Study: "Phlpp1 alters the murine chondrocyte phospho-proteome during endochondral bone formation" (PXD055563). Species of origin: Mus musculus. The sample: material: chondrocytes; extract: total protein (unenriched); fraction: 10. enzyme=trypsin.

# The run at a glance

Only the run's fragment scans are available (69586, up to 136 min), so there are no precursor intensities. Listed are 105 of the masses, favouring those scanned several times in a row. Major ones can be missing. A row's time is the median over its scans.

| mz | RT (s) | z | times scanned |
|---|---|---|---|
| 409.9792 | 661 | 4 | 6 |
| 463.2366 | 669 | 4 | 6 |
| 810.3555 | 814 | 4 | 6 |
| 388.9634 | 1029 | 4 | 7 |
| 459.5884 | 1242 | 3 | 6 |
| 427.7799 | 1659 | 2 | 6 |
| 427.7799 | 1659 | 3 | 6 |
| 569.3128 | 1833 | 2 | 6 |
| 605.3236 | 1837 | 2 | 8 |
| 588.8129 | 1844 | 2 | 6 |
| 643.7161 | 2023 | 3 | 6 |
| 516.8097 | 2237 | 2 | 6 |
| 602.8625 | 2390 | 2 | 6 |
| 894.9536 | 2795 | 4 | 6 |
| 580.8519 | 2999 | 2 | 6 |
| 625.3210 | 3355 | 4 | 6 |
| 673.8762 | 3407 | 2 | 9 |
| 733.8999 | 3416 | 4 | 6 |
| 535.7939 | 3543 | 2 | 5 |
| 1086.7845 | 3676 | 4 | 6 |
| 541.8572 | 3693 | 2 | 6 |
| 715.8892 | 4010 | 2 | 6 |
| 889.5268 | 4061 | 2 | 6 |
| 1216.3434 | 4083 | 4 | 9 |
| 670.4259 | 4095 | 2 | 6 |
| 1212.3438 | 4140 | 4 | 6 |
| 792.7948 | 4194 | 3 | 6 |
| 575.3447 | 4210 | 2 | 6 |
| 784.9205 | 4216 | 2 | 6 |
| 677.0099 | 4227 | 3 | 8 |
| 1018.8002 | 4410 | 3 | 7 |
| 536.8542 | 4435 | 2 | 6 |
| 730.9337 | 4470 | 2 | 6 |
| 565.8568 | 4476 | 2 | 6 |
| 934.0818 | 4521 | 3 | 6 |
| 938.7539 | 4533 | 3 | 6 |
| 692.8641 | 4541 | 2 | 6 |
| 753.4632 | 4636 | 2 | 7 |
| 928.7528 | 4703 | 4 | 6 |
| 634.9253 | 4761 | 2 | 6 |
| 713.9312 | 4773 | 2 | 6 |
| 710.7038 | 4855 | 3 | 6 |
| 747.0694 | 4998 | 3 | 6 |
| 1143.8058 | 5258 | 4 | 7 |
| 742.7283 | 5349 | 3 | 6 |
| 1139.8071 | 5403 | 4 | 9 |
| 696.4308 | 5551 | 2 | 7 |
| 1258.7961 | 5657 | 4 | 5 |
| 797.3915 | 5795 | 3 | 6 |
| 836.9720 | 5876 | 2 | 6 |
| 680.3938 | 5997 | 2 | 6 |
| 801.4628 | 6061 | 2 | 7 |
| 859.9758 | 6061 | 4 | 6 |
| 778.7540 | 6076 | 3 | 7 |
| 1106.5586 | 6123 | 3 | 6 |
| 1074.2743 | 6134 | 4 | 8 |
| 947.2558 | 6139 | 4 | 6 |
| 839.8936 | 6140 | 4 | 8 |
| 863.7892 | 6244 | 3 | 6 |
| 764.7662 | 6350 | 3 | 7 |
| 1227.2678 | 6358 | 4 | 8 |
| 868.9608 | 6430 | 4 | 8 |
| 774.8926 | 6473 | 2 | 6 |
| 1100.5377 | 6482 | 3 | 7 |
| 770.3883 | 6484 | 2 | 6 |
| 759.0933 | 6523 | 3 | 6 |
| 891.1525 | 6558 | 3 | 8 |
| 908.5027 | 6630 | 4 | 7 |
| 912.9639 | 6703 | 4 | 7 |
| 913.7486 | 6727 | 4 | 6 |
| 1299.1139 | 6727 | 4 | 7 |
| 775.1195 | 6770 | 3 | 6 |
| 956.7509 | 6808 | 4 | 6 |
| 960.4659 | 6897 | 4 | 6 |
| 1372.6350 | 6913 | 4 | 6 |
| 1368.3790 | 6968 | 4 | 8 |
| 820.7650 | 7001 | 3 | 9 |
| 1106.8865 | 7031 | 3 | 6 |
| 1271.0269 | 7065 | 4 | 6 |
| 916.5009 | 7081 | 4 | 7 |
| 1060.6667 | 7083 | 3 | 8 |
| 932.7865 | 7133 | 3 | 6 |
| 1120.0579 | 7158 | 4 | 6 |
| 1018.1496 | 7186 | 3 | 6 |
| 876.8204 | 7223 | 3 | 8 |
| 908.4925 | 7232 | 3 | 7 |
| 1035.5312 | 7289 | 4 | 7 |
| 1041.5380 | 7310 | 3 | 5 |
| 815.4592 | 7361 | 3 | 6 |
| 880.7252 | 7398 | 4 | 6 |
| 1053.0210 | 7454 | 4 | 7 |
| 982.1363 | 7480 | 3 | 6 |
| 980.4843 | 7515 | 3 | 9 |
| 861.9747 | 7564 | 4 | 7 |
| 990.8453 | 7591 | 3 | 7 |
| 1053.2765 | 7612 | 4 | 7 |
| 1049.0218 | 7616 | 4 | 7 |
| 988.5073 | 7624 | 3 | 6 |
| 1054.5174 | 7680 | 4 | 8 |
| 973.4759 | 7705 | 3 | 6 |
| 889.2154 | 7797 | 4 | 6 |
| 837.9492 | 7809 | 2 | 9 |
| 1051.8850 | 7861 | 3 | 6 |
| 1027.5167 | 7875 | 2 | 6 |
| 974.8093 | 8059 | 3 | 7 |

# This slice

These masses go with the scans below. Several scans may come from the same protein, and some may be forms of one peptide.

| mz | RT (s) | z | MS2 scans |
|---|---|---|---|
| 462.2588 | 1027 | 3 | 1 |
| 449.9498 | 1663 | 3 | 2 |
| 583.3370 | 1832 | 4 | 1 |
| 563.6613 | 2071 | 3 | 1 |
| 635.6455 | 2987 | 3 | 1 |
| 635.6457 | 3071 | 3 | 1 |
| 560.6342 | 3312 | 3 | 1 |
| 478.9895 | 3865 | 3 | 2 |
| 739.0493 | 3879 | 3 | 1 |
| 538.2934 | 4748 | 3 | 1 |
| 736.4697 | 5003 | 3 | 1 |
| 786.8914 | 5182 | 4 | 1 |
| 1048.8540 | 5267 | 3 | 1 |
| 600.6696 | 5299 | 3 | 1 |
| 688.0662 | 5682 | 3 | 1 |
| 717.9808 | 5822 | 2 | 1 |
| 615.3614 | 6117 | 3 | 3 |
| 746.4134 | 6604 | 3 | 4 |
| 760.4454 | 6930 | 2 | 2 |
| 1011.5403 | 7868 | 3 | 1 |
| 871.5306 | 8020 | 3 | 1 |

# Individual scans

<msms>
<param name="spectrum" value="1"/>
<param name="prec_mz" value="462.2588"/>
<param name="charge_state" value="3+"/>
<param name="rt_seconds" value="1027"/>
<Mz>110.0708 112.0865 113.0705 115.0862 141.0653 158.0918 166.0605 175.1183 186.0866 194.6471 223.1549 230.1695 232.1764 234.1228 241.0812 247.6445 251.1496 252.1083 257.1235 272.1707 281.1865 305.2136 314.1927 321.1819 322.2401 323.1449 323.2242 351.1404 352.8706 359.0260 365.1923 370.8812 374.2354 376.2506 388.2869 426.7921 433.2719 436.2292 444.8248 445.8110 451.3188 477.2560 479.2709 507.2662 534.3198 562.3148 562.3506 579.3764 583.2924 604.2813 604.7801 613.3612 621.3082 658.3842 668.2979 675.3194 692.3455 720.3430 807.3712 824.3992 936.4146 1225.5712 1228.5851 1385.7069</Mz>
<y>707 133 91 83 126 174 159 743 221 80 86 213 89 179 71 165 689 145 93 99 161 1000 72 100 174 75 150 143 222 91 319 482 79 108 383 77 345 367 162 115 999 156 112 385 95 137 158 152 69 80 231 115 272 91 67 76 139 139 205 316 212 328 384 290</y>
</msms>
Possible sequences:
  LHNAANANQK[+304.2071] (0.99)
From: CCR4-NOT transcription complex subunit 3 (Cnot3, Q8K0V4)
Matched peaks: y1 at 451.3188 | y2 at 579.3764 | b2 at 251.1496 | b3 at 365.1923 | b4 at 436.2292 | b5 at 507.2662 | b6 at 621.3082 | b7 at 692.3455 | y2-17 at 562.3506 | b6-17 at 604.2813 | b7-17 at 675.3194 | a2 at 223.1549 | a5 at 479.2709 | internal-NAA at 257.1235 | internal-HNA at 323.1449 | imm. H at 110.0708 | cleaved tag at 305.2136

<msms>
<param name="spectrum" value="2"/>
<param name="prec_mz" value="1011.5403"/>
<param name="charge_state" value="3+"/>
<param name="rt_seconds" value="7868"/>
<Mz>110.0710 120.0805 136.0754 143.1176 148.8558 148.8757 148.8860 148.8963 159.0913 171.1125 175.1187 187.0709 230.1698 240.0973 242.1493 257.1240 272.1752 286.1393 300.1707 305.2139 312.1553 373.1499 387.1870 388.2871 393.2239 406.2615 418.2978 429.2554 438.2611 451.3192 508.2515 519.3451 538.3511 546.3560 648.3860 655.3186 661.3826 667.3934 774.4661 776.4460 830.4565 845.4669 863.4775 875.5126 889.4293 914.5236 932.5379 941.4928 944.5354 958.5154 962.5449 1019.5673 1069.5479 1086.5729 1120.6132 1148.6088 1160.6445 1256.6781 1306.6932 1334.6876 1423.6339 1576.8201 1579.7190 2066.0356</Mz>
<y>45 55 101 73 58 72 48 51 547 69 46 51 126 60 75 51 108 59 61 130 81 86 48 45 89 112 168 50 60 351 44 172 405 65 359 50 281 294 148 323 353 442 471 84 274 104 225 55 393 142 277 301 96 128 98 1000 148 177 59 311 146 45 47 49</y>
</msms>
Possible sequences:
  [+304.2071]-TLEQSVGEWLESIGLQQYESK[+304.2071] (0.99)
From: Ankyrin repeat and SAM domain-containing protein 1A (Anks1a, P59672)
Matched peaks: y1 at 451.3192 | y2 at 538.3511 | y3 at 667.3934 | y4 at 830.4565 | y5 at 958.5154 | y6 at 1086.5729 | y8 at 1256.6781 | b1 at 406.2615 | b2 at 519.3451 | b3 at 648.3860 | b4 at 776.4460 | b5 at 863.4775 | b6 at 962.5449 | b7 at 1019.5673 | b8 at 1148.6088 | b9 at 1334.6876 | b11 at 1576.8201 | y5-17 at 941.4928 | y6-17 at 1069.5479 | b5-18 at 845.4669 | b6-18 at 944.5354 | a8 at 1120.6132 | a9 at 1306.6932 | internal-IG-28 at 143.1176 | internal-IG at 171.1125 | internal-GE at 187.0709 | internal-LQ at 242.1493 | internal-QQ at 257.1240 | internal-WL-28 at 272.1752 | internal-VGE at 286.1393 | internal-WL at 300.1707 | internal-GEW at 373.1499 | internal-ESIG at 387.1870 | imm. Y at 136.0754 | imm. W at 159.0913 | cleaved tag at 305.2139
Probably co-isolated: [+304.2071]-IQDLTGLDVSTAEELQVANYGVGGQYEPHFDFAR [z=4] - y1 at 175.1187 | y3 at 393.2239 | y4 at 508.2515 | b2 at 546.3560 | y5 at 655.3186 | b3 at 661.3826 | b4 at 774.4661 | b5 at 875.5126 | y7 at 889.4293 | b6 at 932.5379 | b8 at 1160.6445 | y12 at 1423.6339 | y14 at 1579.7190

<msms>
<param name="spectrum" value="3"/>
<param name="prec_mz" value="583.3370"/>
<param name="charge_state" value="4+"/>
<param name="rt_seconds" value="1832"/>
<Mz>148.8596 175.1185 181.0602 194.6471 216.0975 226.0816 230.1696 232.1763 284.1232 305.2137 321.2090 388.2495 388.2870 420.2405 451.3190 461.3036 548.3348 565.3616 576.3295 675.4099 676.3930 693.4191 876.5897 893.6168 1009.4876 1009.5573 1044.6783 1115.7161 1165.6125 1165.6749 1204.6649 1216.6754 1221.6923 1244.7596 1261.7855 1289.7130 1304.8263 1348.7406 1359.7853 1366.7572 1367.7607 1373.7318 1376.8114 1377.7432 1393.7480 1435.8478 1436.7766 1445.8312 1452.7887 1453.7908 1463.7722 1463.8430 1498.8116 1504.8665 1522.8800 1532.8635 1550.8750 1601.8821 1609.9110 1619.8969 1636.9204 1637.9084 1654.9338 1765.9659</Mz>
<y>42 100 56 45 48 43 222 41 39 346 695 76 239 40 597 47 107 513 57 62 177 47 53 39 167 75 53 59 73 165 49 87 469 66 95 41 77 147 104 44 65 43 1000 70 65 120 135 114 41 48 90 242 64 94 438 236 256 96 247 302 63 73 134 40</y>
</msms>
Possible sequences:
  [+304.2071]-K[+304.2071]RPAAEDSSSQNK[+304.2071] (0.98)
From: Cyclin-dependent kinase inhibitor 1B (Cdkn1b, P46414)
Matched peaks: y1 at 451.3190 | y2 at 565.3616 | y3 at 693.4191 | b2 at 893.6168 | b6 at 1261.7855 | b7 at 1376.8114 | b8 at 1463.8430 | b9 at 1550.8750 | b10 at 1637.9084 | b11 at 1765.9659 | y2-17 at 548.3348 | y3-18 at 675.4099 | y3-17 at 676.3930 | b2-17 at 876.5897 | b4-17 at 1044.6783 | b5-17 at 1115.7161 | b6-17 at 1244.7596 | b7-17 at 1359.7853 | b8-18 at 1445.8312 | b9-18 at 1532.8635 | b10-18 at 1619.8969 | a8 at 1435.8478 | a9 at 1522.8800 | a10 at 1609.9110 | internal-SQ at 216.0975 | cleaved tag at 305.2137

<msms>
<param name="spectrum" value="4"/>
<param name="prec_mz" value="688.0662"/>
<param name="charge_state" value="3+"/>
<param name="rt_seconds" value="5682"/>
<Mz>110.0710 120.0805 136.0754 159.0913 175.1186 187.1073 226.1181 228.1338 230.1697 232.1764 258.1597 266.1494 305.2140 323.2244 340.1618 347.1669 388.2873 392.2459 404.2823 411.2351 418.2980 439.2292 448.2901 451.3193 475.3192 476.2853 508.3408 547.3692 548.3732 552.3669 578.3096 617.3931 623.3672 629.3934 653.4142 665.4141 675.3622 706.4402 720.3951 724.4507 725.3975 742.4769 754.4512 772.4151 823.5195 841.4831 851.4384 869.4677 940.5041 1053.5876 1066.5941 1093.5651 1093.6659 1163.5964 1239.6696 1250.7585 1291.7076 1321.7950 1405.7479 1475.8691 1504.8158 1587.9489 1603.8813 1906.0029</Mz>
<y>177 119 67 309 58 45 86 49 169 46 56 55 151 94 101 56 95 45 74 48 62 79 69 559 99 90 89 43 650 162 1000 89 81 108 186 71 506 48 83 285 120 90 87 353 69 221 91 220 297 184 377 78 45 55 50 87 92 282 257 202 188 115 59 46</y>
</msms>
Possible sequences:
  [+304.2071]-SADPPPAIWVATTK[+304.2071] (0.99)
From: WD repeat-containing protein 48 (Wdr48, Q8BH57)
Matched peaks: y1 at 451.3193 | y2 at 552.3669 | y3 at 653.4142 | y4 at 724.4507 | y5 at 823.5195 | b1 at 392.2459 | b3 at 578.3096 | b4 at 675.3622 | b5 at 772.4151 | b6 at 869.4677 | b7 at 940.5041 | b8 at 1053.5876 | b9 at 1239.6696 | y4-18 at 706.4402 | internal-PPA at 266.1494 | internal-PPPAI at 476.2853 | imm. W at 159.0913 | cleaved tag at 305.2140
Probably co-isolated: [+304.2071]-WQTMIEAHVDVK[+304.2071] [z=3] - y3 at 665.4141 | b3 at 720.3951 | b4 at 851.4384 | b6 at 1093.5651

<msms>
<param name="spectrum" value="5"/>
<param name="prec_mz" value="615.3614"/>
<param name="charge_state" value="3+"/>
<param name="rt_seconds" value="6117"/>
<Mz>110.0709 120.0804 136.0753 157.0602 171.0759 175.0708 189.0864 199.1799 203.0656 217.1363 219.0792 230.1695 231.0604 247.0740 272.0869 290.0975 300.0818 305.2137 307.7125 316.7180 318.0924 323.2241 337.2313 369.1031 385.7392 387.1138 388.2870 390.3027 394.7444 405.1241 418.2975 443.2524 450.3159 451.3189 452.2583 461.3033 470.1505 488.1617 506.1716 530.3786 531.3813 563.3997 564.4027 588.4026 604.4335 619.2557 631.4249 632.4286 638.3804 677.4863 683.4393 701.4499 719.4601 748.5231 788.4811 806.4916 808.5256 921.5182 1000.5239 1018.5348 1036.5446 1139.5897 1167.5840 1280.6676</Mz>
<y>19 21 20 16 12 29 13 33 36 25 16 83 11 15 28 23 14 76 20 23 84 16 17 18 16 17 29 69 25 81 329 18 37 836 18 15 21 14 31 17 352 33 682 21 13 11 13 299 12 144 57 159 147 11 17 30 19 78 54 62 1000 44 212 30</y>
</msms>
Possible sequences:
  [+304.2071]-ILTSSDDMLIK[+304.2071] (0.99)
From: Coatomer subunit beta' (Copb2, O55029)
Matched peaks: y1 at 451.3189 | y2 at 564.4027 | y3 at 677.4863 | y4 at 808.5256 | b1 at 418.2975 | b2 at 531.3813 | b3 at 632.4286 | b4 at 719.4601 | b5 at 806.4916 | b6 at 921.5182 | b7 at 1036.5446 | b8 at 1167.5840 | b9 at 1280.6676 | b4-18 at 701.4499 | b5-18 at 788.4811 | b7-18 at 1018.5348 | a1 at 390.3027 | a3 at 604.4335 | a8 at 1139.5897 | internal-SS-18 at 157.0602 | internal-TS-18 at 171.0759 | internal-SS at 175.0708 | internal-TS at 189.0864 | internal-SD at 203.0656 | internal-DM-28 at 219.0792 | internal-DD at 231.0604 | internal-DM at 247.0740 | internal-SSD-18 at 272.0869 | internal-SSD at 290.0975 | internal-SDD-18 at 300.0818 | internal-SDD at 318.0924 | internal-SSDD at 405.1241 | cleaved tag at 305.2137

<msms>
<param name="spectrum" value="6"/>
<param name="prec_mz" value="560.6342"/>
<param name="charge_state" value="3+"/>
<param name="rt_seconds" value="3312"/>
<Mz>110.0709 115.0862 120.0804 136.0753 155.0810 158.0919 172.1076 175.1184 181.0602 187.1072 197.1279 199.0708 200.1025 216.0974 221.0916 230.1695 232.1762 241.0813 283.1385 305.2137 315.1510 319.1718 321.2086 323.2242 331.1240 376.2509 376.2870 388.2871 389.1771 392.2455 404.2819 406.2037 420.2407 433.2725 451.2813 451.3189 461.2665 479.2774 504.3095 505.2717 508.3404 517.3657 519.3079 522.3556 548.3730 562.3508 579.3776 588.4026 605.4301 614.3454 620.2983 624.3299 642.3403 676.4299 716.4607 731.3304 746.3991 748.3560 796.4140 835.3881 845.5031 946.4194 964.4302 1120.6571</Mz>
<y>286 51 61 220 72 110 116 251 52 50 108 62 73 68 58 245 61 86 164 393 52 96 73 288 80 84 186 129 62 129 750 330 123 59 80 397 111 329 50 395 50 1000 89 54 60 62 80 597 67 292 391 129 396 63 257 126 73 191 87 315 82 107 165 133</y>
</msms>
Possible sequences:
  [+304.2071]-VLAQESQDVSGSR (0.99)
From: Cyclin-dependent kinase inhibitor 1B (Cdkn1b, P46414)
Matched peaks: y1 at 175.1184 | y3 at 319.1718 | y4 at 406.2037 | y5 at 505.2717 | y6 at 620.2983 | y7 at 748.3560 | y8 at 835.3881 | y9 at 964.4302 | b1 at 404.2819 | b2 at 517.3657 | b3 at 588.4026 | b4 at 716.4607 | b5 at 845.5031 | y1-17 at 158.0919 | y4-17 at 389.1771 | y7-17 at 731.3304 | y9-18 at 946.4194 | a1 at 376.2870 | internal-AQ-28 at 172.1076 | internal-VS at 187.1072 | internal-AQ at 200.1025 | internal-SQ at 216.0974 | internal-SQD at 331.1240 | cleaved tag at 305.2137

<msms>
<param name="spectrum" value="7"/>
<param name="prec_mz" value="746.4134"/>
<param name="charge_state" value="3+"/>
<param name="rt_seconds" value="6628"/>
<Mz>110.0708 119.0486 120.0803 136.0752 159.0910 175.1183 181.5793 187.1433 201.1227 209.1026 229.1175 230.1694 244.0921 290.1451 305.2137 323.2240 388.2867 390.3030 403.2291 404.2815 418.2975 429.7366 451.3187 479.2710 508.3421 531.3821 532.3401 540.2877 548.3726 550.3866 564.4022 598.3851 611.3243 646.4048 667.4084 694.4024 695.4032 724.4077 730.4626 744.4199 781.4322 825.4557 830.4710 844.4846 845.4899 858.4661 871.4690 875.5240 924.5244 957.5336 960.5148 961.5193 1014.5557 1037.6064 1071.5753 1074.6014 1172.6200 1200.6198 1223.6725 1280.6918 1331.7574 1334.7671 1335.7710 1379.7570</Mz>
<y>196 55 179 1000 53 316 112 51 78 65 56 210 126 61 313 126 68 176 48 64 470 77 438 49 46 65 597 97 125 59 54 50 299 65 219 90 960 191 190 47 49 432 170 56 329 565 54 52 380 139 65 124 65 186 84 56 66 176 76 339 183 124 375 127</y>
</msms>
Possible sequences:
  [+304.2071]-LNYYVGGEIVTIAHLDR (0.99)
From: Coatomer subunit beta' (Copb2, O55029)
Matched peaks: y1 at 175.1183 | y2 at 290.1451 | y3 at 403.2291 | y4 at 540.2877 | y5 at 611.3243 | y6 at 724.4077 | y7 at 825.4557 | y8 at 924.5244 | y9 at 1037.6064 | y11 at 1223.6725 | y12 at 1280.6918 | y13 at 1379.7570 | b1 at 418.2975 | b2 at 532.3401 | b3 at 695.4032 | b4 at 858.4661 | b5 at 957.5336 | b6 at 1014.5557 | b7 at 1071.5753 | b8 at 1200.6198 | a1 at 390.3030 | a3 at 667.4084 | a4 at 830.4710 | a8 at 1172.6200 | internal-VT at 201.1227 | internal-AH at 209.1026 | internal-LD at 229.1175 | internal-GGE at 244.0921 | imm. H at 110.0708 | imm. Y at 136.0752 | cleaved tag at 305.2137

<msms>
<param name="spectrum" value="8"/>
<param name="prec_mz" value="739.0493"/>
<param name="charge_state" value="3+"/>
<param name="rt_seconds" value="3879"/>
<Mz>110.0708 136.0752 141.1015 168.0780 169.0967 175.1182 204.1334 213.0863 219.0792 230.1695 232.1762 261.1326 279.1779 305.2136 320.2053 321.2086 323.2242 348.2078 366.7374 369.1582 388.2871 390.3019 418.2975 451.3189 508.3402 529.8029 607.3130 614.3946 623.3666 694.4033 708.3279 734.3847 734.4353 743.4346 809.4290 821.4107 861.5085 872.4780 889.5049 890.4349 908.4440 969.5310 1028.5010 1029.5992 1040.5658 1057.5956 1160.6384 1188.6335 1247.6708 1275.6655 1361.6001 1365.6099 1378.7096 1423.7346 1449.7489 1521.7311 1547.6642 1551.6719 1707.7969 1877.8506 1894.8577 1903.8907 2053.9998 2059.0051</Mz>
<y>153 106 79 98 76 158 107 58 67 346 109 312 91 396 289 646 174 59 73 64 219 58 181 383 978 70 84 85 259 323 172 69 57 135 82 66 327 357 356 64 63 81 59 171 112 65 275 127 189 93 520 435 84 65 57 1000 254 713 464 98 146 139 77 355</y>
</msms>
Possible sequences:
  [+304.2071]-LGREEPAMSMDAN[+0.9840]GK[+304.2071] (0.99)
From: Coatomer subunit beta' (Copb2, O55029)
Matched peaks: y1 at 451.3189 | y2 at 508.3402 | y3 at 623.3666 | y4 at 694.4033 | y5 at 809.4290 | b1 at 418.2975 | b5 at 889.5049 | b7 at 1057.5956 | b8 at 1188.6335 | b9 at 1275.6655 | b11 at 1521.7311 | b13 at 1707.7969 | b3-17 at 614.3946 | b4-17 at 743.4346 | b5-17 at 872.4780 | b6-17 at 969.5310 | b7-17 at 1040.5658 | a1 at 390.3019 | a5 at 861.5085 | a7 at 1029.5992 | a8 at 1160.6384 | a9 at 1247.6708 | cleaved tag at 305.2136

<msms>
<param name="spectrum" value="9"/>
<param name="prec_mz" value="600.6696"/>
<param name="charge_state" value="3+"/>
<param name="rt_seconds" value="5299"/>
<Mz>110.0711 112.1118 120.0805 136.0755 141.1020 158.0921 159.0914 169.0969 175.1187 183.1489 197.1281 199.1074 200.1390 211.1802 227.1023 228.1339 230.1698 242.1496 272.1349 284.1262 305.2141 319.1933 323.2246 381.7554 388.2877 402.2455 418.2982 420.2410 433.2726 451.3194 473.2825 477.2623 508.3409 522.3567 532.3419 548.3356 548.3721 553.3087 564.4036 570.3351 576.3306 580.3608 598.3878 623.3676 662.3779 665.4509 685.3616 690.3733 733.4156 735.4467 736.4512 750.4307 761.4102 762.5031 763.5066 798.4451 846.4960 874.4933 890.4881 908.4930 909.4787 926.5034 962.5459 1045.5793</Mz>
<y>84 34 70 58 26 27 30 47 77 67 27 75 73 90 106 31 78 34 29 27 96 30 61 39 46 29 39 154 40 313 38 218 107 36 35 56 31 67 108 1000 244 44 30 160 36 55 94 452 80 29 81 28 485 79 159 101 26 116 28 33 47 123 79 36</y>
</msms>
Possible sequences:
  [+304.2071]-N[+0.9840]GVNALQLDPALNR (0.99)
From: WD repeat-containing protein 48 (Wdr48, Q8BH57)
Matched peaks: y1 at 175.1187 | y3 at 402.2455 | y4 at 473.2825 | y5 at 570.3351 | y6 at 685.3616 | y7 at 798.4451 | y8 at 926.5034 | y12^2 at 662.3779 | b1 at 420.2410 | b2 at 477.2623 | b3 at 576.3306 | b4 at 690.3733 | b5 at 761.4102 | b6 at 874.4933 | y1-17 at 158.0921 | y2-17 at 272.1349 | y5-17 at 553.3087 | y8-18 at 908.4930 | y8-17 at 909.4787 | a3 at 548.3356 | a5 at 733.4156 | a6 at 846.4960 | internal-PA-28 at 141.1020 | internal-PA at 169.0969 | internal-LN-28 at 200.1390 | internal-LN at 228.1339 | internal-LQ at 242.1496 | internal-DPA at 284.1262 | cleaved tag at 305.2141

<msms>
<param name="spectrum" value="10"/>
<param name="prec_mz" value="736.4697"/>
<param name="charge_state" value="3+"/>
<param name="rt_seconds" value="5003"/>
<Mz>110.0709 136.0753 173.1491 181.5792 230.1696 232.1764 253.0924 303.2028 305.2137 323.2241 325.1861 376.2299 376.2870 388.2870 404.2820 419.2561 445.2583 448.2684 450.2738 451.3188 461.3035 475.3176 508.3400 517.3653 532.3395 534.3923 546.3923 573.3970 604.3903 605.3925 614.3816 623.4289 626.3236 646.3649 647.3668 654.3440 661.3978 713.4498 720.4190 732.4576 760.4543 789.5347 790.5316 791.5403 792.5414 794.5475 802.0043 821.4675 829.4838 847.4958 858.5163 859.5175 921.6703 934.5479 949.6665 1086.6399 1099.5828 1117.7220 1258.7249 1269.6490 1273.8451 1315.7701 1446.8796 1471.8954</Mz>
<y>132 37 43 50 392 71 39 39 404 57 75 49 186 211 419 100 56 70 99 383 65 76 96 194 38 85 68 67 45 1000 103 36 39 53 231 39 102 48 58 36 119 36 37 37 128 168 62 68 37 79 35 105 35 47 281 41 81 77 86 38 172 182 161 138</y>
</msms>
Possible sequences:
  [+304.2071]-VLK[+304.2071]PVQLTDPGK[+304.2071] (0.99)
From: RNA 3'-terminal phosphate cyclase-like protein (Rcl1, Q9JJT0)
Matched peaks: y1 at 451.3188 | y2 at 508.3400 | y3 at 605.3925 | y3^2 at 303.2028 | y4 at 720.4190 | y5 at 821.4675 | y6 at 934.5479 | y9 at 1258.7249 | b1 at 404.2820 | b2 at 517.3653 | b3 at 949.6665 | b5^2 at 573.3970 | b6 at 1273.8451 | b9^2 at 802.0043 | a1 at 376.2870 | a3 at 921.6703 | internal-PVQ at 325.1861 | internal-LK[+304.2071] at 546.3923 | internal-PVQLTD at 654.3440 | cleaved tag at 305.2137
Probably co-isolated: [+304.2071]-NIDLVYK[+304.2071] [z=2] - b2 at 532.3395 | y2 at 614.3816 | b3 at 647.3668 | y3 at 713.4498 | b4 at 760.4543 | b5 at 859.5175

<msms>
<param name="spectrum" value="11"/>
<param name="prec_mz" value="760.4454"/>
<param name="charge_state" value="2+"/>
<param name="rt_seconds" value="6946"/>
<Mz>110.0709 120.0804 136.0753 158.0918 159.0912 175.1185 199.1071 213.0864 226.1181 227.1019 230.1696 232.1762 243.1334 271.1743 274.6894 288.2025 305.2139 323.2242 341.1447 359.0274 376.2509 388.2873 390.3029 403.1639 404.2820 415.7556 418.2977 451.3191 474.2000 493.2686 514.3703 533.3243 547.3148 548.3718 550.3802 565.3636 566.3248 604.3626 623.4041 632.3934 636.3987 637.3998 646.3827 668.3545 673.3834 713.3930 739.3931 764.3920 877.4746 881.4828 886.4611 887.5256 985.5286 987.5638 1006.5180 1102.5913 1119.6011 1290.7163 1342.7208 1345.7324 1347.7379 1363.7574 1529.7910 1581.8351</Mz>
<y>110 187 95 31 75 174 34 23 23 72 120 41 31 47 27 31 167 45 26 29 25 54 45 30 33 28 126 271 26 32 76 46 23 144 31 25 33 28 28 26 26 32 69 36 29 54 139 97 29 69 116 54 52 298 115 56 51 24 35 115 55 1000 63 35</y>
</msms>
Possible sequences:
  [+304.2071]-LDAC[+57.0215]LELLIR (0.99)
From: Coatomer subunit beta' (Copb2, O55029)
Matched peaks: y1 at 175.1185 | y2 at 288.2025 | y4 at 514.3703 | y8 at 987.5638 | y9 at 1102.5913 | b1 at 418.2977 | b2 at 533.3243 | b3 at 604.3626 | b4 at 764.3920 | b5 at 877.4746 | b6 at 1006.5180 | b7 at 1119.6011 | y1-17 at 158.0918 | y2-17 at 271.1743 | a1 at 390.3029 | internal-C[+57.0215]LE at 403.1639 | internal-AC[+57.0215]LE at 474.2000 | cleaved tag at 305.2139

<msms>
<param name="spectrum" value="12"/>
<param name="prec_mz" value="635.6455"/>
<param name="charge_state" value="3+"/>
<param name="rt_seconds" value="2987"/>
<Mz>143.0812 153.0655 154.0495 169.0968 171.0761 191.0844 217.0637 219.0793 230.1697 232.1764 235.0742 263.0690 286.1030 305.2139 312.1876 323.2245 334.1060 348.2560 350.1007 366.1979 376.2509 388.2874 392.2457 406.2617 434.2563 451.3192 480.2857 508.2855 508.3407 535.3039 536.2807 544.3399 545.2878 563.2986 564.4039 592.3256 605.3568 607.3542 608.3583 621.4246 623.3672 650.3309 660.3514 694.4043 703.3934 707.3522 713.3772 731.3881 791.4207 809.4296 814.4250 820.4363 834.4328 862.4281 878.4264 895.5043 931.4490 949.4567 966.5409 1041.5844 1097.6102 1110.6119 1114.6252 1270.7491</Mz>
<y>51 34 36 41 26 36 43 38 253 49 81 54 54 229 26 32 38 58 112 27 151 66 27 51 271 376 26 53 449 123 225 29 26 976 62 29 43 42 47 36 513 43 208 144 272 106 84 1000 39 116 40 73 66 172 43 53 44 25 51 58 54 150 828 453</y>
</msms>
Against scan 8, the neutral mass is about 310.21 Da lighter. Shared peaks include that scan's y1, y2, y3, y4 and y5.
Possible sequences:
  [+304.2071]-EEPAMSM[+15.9949]DAN[+0.9840]GK[+304.2071] (0.99)
From: Coatomer subunit beta' (Copb2, O55029)
Matched peaks: y1 at 451.3192 | y2 at 508.3407 | y3 at 623.3672 | y3^2 at 312.1876 | y4 at 694.4043 | y5 at 809.4296 | b1 at 434.2563 | b2 at 563.2986 | b3 at 660.3514 | b4 at 731.3881 | b5 at 862.4281 | b6 at 949.4567 | y3-18 at 605.3568 | y5-18 at 791.4207 | b2-18 at 545.2878 | b4-18 at 713.3772 | b6-18 at 931.4490 | a1 at 406.2617 | a2 at 535.3039 | a4 at 703.3934 | a5 at 834.4328 | internal-PA at 169.0968 | internal-MS-28 at 191.0844 | internal-SM[+15.9949]-18 at 217.0637 | internal-MS at 219.0793 | internal-SM[+15.9949] at 235.0742 | internal-M[+15.9949]D at 263.0690 | internal-M[+15.9949]DA at 334.1060 | internal-SM[+15.9949]D at 350.1007 | cleaved tag at 305.2139

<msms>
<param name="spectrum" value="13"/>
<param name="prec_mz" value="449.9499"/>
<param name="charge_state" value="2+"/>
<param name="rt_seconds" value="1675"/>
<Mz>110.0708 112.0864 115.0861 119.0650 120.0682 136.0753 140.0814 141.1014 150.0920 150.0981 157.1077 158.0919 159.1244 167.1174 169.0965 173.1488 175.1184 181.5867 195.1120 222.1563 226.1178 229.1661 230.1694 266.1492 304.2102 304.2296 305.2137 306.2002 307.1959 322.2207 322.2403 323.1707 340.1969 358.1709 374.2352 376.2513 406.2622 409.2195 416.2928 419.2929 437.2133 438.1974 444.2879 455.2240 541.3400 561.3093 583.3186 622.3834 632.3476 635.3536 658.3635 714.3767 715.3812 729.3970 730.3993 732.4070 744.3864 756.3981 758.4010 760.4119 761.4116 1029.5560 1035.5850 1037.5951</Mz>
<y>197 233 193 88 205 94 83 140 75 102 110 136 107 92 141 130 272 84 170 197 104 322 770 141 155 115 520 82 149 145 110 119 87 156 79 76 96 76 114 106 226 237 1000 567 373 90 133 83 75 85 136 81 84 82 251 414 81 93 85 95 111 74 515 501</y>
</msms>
Possible sequences: unidentified

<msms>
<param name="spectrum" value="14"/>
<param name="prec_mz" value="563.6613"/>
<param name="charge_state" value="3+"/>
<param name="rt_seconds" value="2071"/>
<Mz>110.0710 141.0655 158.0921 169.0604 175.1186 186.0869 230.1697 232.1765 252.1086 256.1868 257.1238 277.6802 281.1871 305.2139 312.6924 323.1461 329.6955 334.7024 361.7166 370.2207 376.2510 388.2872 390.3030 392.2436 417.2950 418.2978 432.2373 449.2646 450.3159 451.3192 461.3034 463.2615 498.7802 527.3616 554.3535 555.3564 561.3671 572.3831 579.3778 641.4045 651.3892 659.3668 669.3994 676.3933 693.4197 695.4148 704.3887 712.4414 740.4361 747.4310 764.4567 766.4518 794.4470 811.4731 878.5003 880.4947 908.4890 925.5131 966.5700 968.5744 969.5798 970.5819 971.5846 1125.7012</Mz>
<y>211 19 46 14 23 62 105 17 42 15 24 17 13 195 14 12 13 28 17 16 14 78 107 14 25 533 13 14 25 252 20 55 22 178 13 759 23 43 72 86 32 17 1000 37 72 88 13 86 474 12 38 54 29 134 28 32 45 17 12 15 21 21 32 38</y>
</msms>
Relative to scan 1, this peptide measures about 304.21 Da heavier. The peaks in common include that scan's y1 and y2. Shifted by that mass: that scan's b2 to 555.3564, b3 to 669.3994, b4 to 740.4361, b5 to 811.4731, b6 to 925.5131.
Possible sequences:
  [+304.2071]-LHNAANANQK[+304.2071] (0.99)
From: CCR4-NOT transcription complex subunit 3 (Cnot3, Q8K0V4)
Matched peaks: y1 at 451.3192 | y2 at 579.3778 | y3 at 693.4197 | y4 at 764.4567 | y5 at 878.5003 | b1 at 418.2978 | b2 at 555.3564 | b3 at 669.3994 | b4 at 740.4361 | b5 at 811.4731 | b6 at 925.5131 | b6^2 at 463.2615 | b7^2 at 498.7802 | y2-18 at 561.3671 | y3-17 at 676.3933 | y4-17 at 747.4310 | b3-18 at 651.3892 | b4-18^2 at 361.7166 | b5-17 at 794.4470 | b6-17 at 908.4890 | a1 at 390.3030 | a2 at 527.3616 | a3 at 641.4045 | a4 at 712.4414 | internal-NA-28 at 158.0921 | internal-NA at 186.0869 | internal-HN at 252.1086 | internal-NAA at 257.1238 | internal-HNA at 323.1461 | imm. H at 110.0710 | cleaved tag at 305.2139

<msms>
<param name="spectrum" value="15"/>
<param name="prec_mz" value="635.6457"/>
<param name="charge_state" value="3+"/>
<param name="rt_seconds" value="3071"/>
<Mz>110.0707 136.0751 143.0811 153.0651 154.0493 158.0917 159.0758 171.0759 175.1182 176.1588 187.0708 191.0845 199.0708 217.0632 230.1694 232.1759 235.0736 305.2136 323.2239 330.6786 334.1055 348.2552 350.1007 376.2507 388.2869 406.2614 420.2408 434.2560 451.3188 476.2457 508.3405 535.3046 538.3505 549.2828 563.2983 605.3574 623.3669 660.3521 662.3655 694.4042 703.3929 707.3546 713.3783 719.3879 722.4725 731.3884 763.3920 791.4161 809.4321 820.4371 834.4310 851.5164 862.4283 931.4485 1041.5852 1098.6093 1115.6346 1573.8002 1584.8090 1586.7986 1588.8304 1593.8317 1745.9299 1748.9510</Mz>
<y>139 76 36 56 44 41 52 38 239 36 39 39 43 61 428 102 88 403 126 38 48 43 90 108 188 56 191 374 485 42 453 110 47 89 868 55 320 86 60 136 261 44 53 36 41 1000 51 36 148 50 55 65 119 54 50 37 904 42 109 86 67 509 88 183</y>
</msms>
Same precursor as scan 12. Recurring here: scan 12's b3, b4, b5, y1, y2, y3, y4 and y5.
Possible sequences:
  [+304.2071]-EEPAMSM[+15.9949]DAN[+0.9840]GK[+304.2071] (0.99)
From: Coatomer subunit beta' (Copb2, O55029)
Matched peaks: y1 at 451.3188 | y2 at 508.3405 | y3 at 623.3669 | y4 at 694.4042 | y5 at 809.4321 | b1 at 434.2560 | b2 at 563.2983 | b3 at 660.3521 | b4 at 731.3884 | b5 at 862.4283 | y3-18 at 605.3574 | y5-18 at 791.4161 | b4-18 at 713.3783 | b6-18 at 931.4485 | a1 at 406.2614 | a2 at 535.3046 | a4 at 703.3929 | a5 at 834.4310 | internal-DA-28 at 159.0758 | internal-DA at 187.0708 | internal-SM[+15.9949]-18 at 217.0632 | internal-SM[+15.9949] at 235.0736 | internal-M[+15.9949]DA at 334.1055 | internal-SM[+15.9949]D at 350.1007 | cleaved tag at 305.2136

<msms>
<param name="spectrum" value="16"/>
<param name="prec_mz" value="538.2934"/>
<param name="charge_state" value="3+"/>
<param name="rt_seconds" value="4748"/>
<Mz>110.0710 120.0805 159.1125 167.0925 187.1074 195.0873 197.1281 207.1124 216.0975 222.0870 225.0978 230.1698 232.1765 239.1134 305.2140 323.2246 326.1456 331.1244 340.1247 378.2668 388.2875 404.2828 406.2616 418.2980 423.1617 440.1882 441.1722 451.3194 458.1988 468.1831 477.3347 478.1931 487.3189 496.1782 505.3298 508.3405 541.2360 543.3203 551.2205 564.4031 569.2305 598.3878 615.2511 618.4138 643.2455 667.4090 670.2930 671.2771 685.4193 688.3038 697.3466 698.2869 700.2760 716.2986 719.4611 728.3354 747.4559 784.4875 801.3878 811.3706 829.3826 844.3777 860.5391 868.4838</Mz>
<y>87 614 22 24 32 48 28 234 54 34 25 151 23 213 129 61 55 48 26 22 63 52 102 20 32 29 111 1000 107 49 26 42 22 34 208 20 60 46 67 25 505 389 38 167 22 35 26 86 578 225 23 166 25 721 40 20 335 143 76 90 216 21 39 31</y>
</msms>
Possible sequences:
  THSDQFLVSFK[+304.2071] (0.99)
From: ATP synthase F(1) complex subunit gamma, mitochondrial (Atp5f1c, Q91VR2)
Matched peaks: y1 at 451.3194 | y2 at 598.3878 | y3 at 685.4193 | y4 at 784.4875 | b2 at 239.1134 | b3 at 326.1456 | b4 at 441.1722 | b5 at 569.2305 | b6 at 716.2986 | b7 at 829.3826 | y3-18 at 667.4090 | b4-18 at 423.1617 | b5-18 at 551.2205 | b6-18 at 698.2869 | b7-18 at 811.3706 | a5 at 541.2360 | a6 at 688.3038 | a7 at 801.3878 | internal-VS-28 at 159.1125 | internal-VS at 187.1074 | internal-HS at 225.0978 | internal-SDQ at 331.1244 | internal-HSD at 340.1247 | internal-HSDQ at 468.1831 | internal-SDQF at 478.1931 | imm. H at 110.0710 | imm. F at 120.0805 | cleaved tag at 305.2140

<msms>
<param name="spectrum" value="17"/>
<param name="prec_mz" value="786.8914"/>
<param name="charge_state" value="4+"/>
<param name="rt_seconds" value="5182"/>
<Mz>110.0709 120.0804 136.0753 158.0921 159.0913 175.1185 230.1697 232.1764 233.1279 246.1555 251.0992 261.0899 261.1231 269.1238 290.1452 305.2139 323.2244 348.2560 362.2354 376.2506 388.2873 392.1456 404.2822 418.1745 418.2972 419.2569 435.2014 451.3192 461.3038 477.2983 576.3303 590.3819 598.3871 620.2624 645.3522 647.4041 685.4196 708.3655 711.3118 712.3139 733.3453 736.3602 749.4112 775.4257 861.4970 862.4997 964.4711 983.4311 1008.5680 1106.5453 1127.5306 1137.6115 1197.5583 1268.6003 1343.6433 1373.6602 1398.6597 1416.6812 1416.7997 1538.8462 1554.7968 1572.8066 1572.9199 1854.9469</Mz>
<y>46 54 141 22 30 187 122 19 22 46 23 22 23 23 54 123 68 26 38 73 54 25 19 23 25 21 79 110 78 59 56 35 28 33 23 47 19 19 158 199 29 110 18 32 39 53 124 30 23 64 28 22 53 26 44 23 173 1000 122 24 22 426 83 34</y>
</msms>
Possible sequences:
  [+304.2071]-GVN[+0.9840]C[+57.0215]IDYYSGGDK[+304.2071]PYLISGADDR (0.99)
From: Coatomer subunit beta' (Copb2, O55029)
Matched peaks: y1 at 175.1185 | y2 at 290.1452 | y6 at 620.2624 | y7 at 733.3453 | y10 at 1106.5453 | y11 at 1538.8462 | y15 at 1854.9469 | b1 at 362.2354 | b2 at 461.3038 | b3 at 576.3303 | b4 at 736.3602 | b6 at 964.4711 | b7 at 1127.5306 | y1-17 at 158.0921 | a4 at 708.3655 | imm. Y at 136.0753 | cleaved tag at 305.2139

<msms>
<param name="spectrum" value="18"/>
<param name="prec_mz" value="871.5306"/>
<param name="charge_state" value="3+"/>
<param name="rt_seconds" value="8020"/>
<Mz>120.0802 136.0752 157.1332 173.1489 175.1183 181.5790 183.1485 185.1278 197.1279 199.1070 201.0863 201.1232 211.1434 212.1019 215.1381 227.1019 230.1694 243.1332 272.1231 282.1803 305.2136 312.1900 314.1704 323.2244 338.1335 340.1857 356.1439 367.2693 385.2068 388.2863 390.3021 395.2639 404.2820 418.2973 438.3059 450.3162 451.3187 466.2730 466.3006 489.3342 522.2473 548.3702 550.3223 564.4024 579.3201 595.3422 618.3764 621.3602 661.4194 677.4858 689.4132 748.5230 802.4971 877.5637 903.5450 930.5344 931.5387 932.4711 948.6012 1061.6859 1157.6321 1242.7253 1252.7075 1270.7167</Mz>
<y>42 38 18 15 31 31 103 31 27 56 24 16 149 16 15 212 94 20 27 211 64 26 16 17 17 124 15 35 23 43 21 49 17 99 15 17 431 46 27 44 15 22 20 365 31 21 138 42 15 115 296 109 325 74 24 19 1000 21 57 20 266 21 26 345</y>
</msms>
Possible sequences:
  [+304.2071]-LAEALEPELPLALAEAILK[+304.2071] (0.99)
From: Protein adenylyltransferase SelO, mitochondrial (Selenoo, Q9DBC0)
Matched peaks: y1 at 451.3187 | y2 at 564.4024 | y3 at 677.4858 | y4 at 748.5230 | y5 at 877.5637 | y6 at 948.6012 | y7 at 1061.6859 | b1 at 418.2973 | b2 at 489.3342 | b3 at 618.3764 | b4 at 689.4132 | b5 at 802.4971 | b6 at 931.5387 | b8 at 1157.6321 | b9 at 1270.7167 | b9-18 at 1252.7075 | a1 at 390.3021 | a4 at 661.4194 | a6 at 903.5450 | a9 at 1242.7253 | internal-AL-28 at 157.1332 | internal-LP-28 at 183.1485 | internal-AL at 185.1278 | internal-EP-28 at 199.1070 | internal-AE at 201.0863 | internal-LP at 211.1434 | internal-LE-28 at 215.1381 | internal-EP at 227.1019 | internal-LE at 243.1332 | internal-AEA at 272.1231 | internal-PLA at 282.1803 | internal-EAL at 314.1704 | internal-EPE-18 at 338.1335 | internal-LEP at 340.1857 | internal-EPE at 356.1439 | internal-AEAL at 385.2068 | internal-LPLA at 395.2639 | internal-PLALA at 466.3006 | internal-PELPL at 550.3223 | internal-PLALAE at 595.3422 | internal-PELPLA at 621.3602 | cleaved tag at 305.2136

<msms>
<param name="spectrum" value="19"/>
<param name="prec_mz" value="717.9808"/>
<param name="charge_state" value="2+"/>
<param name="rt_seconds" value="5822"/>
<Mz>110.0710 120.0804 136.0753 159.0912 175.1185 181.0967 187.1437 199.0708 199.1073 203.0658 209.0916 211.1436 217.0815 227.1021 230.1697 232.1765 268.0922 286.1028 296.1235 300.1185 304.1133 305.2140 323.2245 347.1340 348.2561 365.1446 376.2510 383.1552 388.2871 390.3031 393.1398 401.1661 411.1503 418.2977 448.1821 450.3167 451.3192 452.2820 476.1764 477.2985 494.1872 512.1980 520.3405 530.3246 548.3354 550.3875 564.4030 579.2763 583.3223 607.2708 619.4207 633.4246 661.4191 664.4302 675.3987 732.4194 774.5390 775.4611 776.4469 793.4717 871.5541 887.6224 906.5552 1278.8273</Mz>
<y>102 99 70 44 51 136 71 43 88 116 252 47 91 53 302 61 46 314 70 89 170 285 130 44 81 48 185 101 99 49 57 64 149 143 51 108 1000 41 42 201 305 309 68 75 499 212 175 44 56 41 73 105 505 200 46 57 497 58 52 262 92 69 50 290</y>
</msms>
Possible sequences:
  [+304.2071]-ATALPLLK[+304.2071] (0.99)
From: RNA 3'-terminal phosphate cyclase-like protein (Rcl1, Q9JJT0)
Matched peaks: y1 at 451.3192 | y2 at 564.4030 | y4 at 774.5390 | y5 at 887.6224 | b1 at 376.2510 | b2 at 477.2985 | b3 at 548.3354 | b4 at 661.4191 | b6 at 871.5541 | b3-18 at 530.3246 | a1 at 348.2561 | a3 at 520.3405 | a4 at 633.4246 | cleaved tag at 305.2140

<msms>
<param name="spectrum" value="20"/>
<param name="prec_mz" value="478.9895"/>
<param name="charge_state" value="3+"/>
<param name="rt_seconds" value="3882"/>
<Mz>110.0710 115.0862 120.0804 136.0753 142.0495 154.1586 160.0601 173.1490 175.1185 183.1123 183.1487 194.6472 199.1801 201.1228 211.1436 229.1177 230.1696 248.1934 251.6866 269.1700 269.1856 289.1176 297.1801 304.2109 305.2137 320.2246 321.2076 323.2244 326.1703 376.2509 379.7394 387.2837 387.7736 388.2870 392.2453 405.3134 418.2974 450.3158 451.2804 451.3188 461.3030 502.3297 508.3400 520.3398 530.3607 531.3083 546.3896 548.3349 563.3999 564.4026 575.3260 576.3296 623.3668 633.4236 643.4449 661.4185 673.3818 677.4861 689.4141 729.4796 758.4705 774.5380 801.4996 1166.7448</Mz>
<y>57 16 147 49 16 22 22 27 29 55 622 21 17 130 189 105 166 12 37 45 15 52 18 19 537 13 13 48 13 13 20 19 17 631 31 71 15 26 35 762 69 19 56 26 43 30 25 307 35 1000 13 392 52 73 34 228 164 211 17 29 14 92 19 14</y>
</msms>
The same neutral mass as scan 19, at another charge, but 32 min earlier. Shared peaks include scan 19's b1, b3, b4, y1, y2 and y4.
Possible sequences:
  [+304.2071]-ATALPLLK[+304.2071] (0.99)
From: RNA 3'-terminal phosphate cyclase-like protein (Rcl1, Q9JJT0)
Matched peaks: y1 at 451.3188 | y2 at 564.4026 | y3 at 677.4861 | y4 at 774.5380 | y4^2 at 387.7736 | y6^3 at 320.2246 | y7^2 at 530.3607 | b1 at 376.2509 | b3 at 548.3349 | b4 at 661.4185 | b5 at 758.4705 | y2-18 at 546.3896 | a3 at 520.3398 | a4 at 633.4236 | cleaved tag at 305.2137

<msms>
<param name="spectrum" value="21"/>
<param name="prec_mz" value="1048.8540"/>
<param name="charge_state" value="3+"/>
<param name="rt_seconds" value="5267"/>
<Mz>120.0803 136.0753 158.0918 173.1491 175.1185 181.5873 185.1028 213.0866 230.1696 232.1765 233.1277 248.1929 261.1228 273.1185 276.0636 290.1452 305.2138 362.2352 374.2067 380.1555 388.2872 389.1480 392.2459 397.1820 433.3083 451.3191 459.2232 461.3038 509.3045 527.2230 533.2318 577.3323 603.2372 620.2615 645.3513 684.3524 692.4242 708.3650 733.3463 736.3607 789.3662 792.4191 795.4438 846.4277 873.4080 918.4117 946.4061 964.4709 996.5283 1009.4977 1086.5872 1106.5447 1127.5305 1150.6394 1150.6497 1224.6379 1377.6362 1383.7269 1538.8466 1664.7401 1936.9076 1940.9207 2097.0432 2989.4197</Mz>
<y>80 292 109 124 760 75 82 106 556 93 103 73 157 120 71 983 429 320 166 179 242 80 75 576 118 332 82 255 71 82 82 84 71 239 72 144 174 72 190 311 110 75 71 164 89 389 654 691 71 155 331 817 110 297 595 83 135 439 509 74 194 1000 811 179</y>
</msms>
The same neutral mass as scan 17, at another charge. The peaks in common include that scan's b6, b7, y1, y2, y6, y7, y10 and y11.
Possible sequences:
  [+304.2071]-GVN[+0.9840]C[+57.0215]IDYYSGGDK[+304.2071]PYLISGADDR (0.99)
From: Coatomer subunit beta' (Copb2, O55029)
Matched peaks: y1 at 175.1185 | y2 at 290.1452 | y5 at 533.2318 | y6 at 620.2615 | y7 at 733.3463 | y8 at 846.4277 | y9 at 1009.4977 | y10 at 1106.5447 | y11 at 1538.8466 | b1 at 362.2352 | b2 at 461.3038 | b4 at 736.3607 | b6 at 964.4709 | b7 at 1127.5305 | b9 at 1377.6362 | y1-17 at 158.0918 | y2-17 at 273.1185 | y6-17 at 603.2372 | a2 at 433.3083 | a4 at 708.3650 | internal-PYL at 374.2067 | internal-N[+0.9840]C[+57.0215]I at 389.1480 | imm. Y at 136.0753 | cleaved tag at 305.2138

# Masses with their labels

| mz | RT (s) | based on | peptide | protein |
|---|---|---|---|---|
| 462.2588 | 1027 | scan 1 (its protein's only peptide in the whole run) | LHNAANANQK[+304.2071] | Cnot3 (rests on one peptide) |
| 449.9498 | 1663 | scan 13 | not assigned | - |
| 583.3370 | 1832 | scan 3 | [+304.2071]-K[+304.2071]RPAAEDSSSQNK[+304.2071] | Cdkn1b |
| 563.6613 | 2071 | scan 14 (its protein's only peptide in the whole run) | [+304.2071]-LHNAANANQK[+304.2071] | Cnot3 (rests on one peptide) |
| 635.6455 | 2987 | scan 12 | [+304.2071]-EEPAMSM[+15.9949]DAN[+0.9840]GK[+304.2071] | Copb2 |
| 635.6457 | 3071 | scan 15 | [+304.2071]-EEPAMSM[+15.9949]DAN[+0.9840]GK[+304.2071] | Copb2 |
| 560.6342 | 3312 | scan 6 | [+304.2071]-VLAQESQDVSGSR | Cdkn1b |
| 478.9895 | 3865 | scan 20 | [+304.2071]-ATALPLLK[+304.2071] | Rcl1 |
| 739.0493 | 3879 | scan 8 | [+304.2071]-LGREEPAMSMDAN[+0.9840]GK[+304.2071] | Copb2 |
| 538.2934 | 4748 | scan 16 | THSDQFLVSFK[+304.2071] | Atp5f1c |
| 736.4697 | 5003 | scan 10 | [+304.2071]-VLK[+304.2071]PVQLTDPGK[+304.2071] | Rcl1 |
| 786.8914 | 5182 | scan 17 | [+304.2071]-GVN[+0.9840]C[+57.0215]IDYYSGGDK[+304.2071]PYLISGADDR | Copb2 |
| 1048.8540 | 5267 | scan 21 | [+304.2071]-GVN[+0.9840]C[+57.0215]IDYYSGGDK[+304.2071]PYLISGADDR | Copb2 |
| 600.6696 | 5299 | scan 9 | [+304.2071]-N[+0.9840]GVNALQLDPALNR | Wdr48 |
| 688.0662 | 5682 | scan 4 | [+304.2071]-SADPPPAIWVATTK[+304.2071] | Wdr48 |
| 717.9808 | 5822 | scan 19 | [+304.2071]-ATALPLLK[+304.2071] | Rcl1 |
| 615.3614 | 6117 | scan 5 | [+304.2071]-ILTSSDDMLIK[+304.2071] | Copb2 |
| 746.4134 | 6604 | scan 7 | [+304.2071]-LNYYVGGEIVTIAHLDR | Copb2 |
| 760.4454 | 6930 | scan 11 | [+304.2071]-LDAC[+57.0215]LELLIR | Copb2 |
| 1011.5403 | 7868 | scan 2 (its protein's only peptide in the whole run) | [+304.2071]-TLEQSVGEWLESIGLQQYESK[+304.2071] | Anks1a (rests on one peptide) |
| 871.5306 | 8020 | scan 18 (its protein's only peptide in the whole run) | [+304.2071]-LAEALEPELPLALAEAILK[+304.2071] | Selenoo (rests on one peptide) |

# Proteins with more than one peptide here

- Scans 3 and 6: 2 peptides of Cyclin-dependent kinase inhibitor 1B (Cdkn1b, P46414). These scans cover residues 101-113 and 153-165 of its 197 residues.
- Scans 4 and 9: 2 peptides of WD repeat-containing protein 48 (Wdr48, Q8BH57). These scans cover residues 31-44 and 305-318 of its 676 residues.
- Scans 5, 7, 8, 11, 12, 15, 17 and 21: 6 peptides of Coatomer subunit beta' (Copb2, O55029). These scans cover residues 114-124, 187-209, 299-313, 543-559 and 738-747 of its 905 residues.
- Scans 10, 19 and 20: 2 peptides of RNA 3'-terminal phosphate cyclase-like protein (Rcl1, Q9JJT0). These scans cover residues 134-141 and 176-187 of its 373 residues.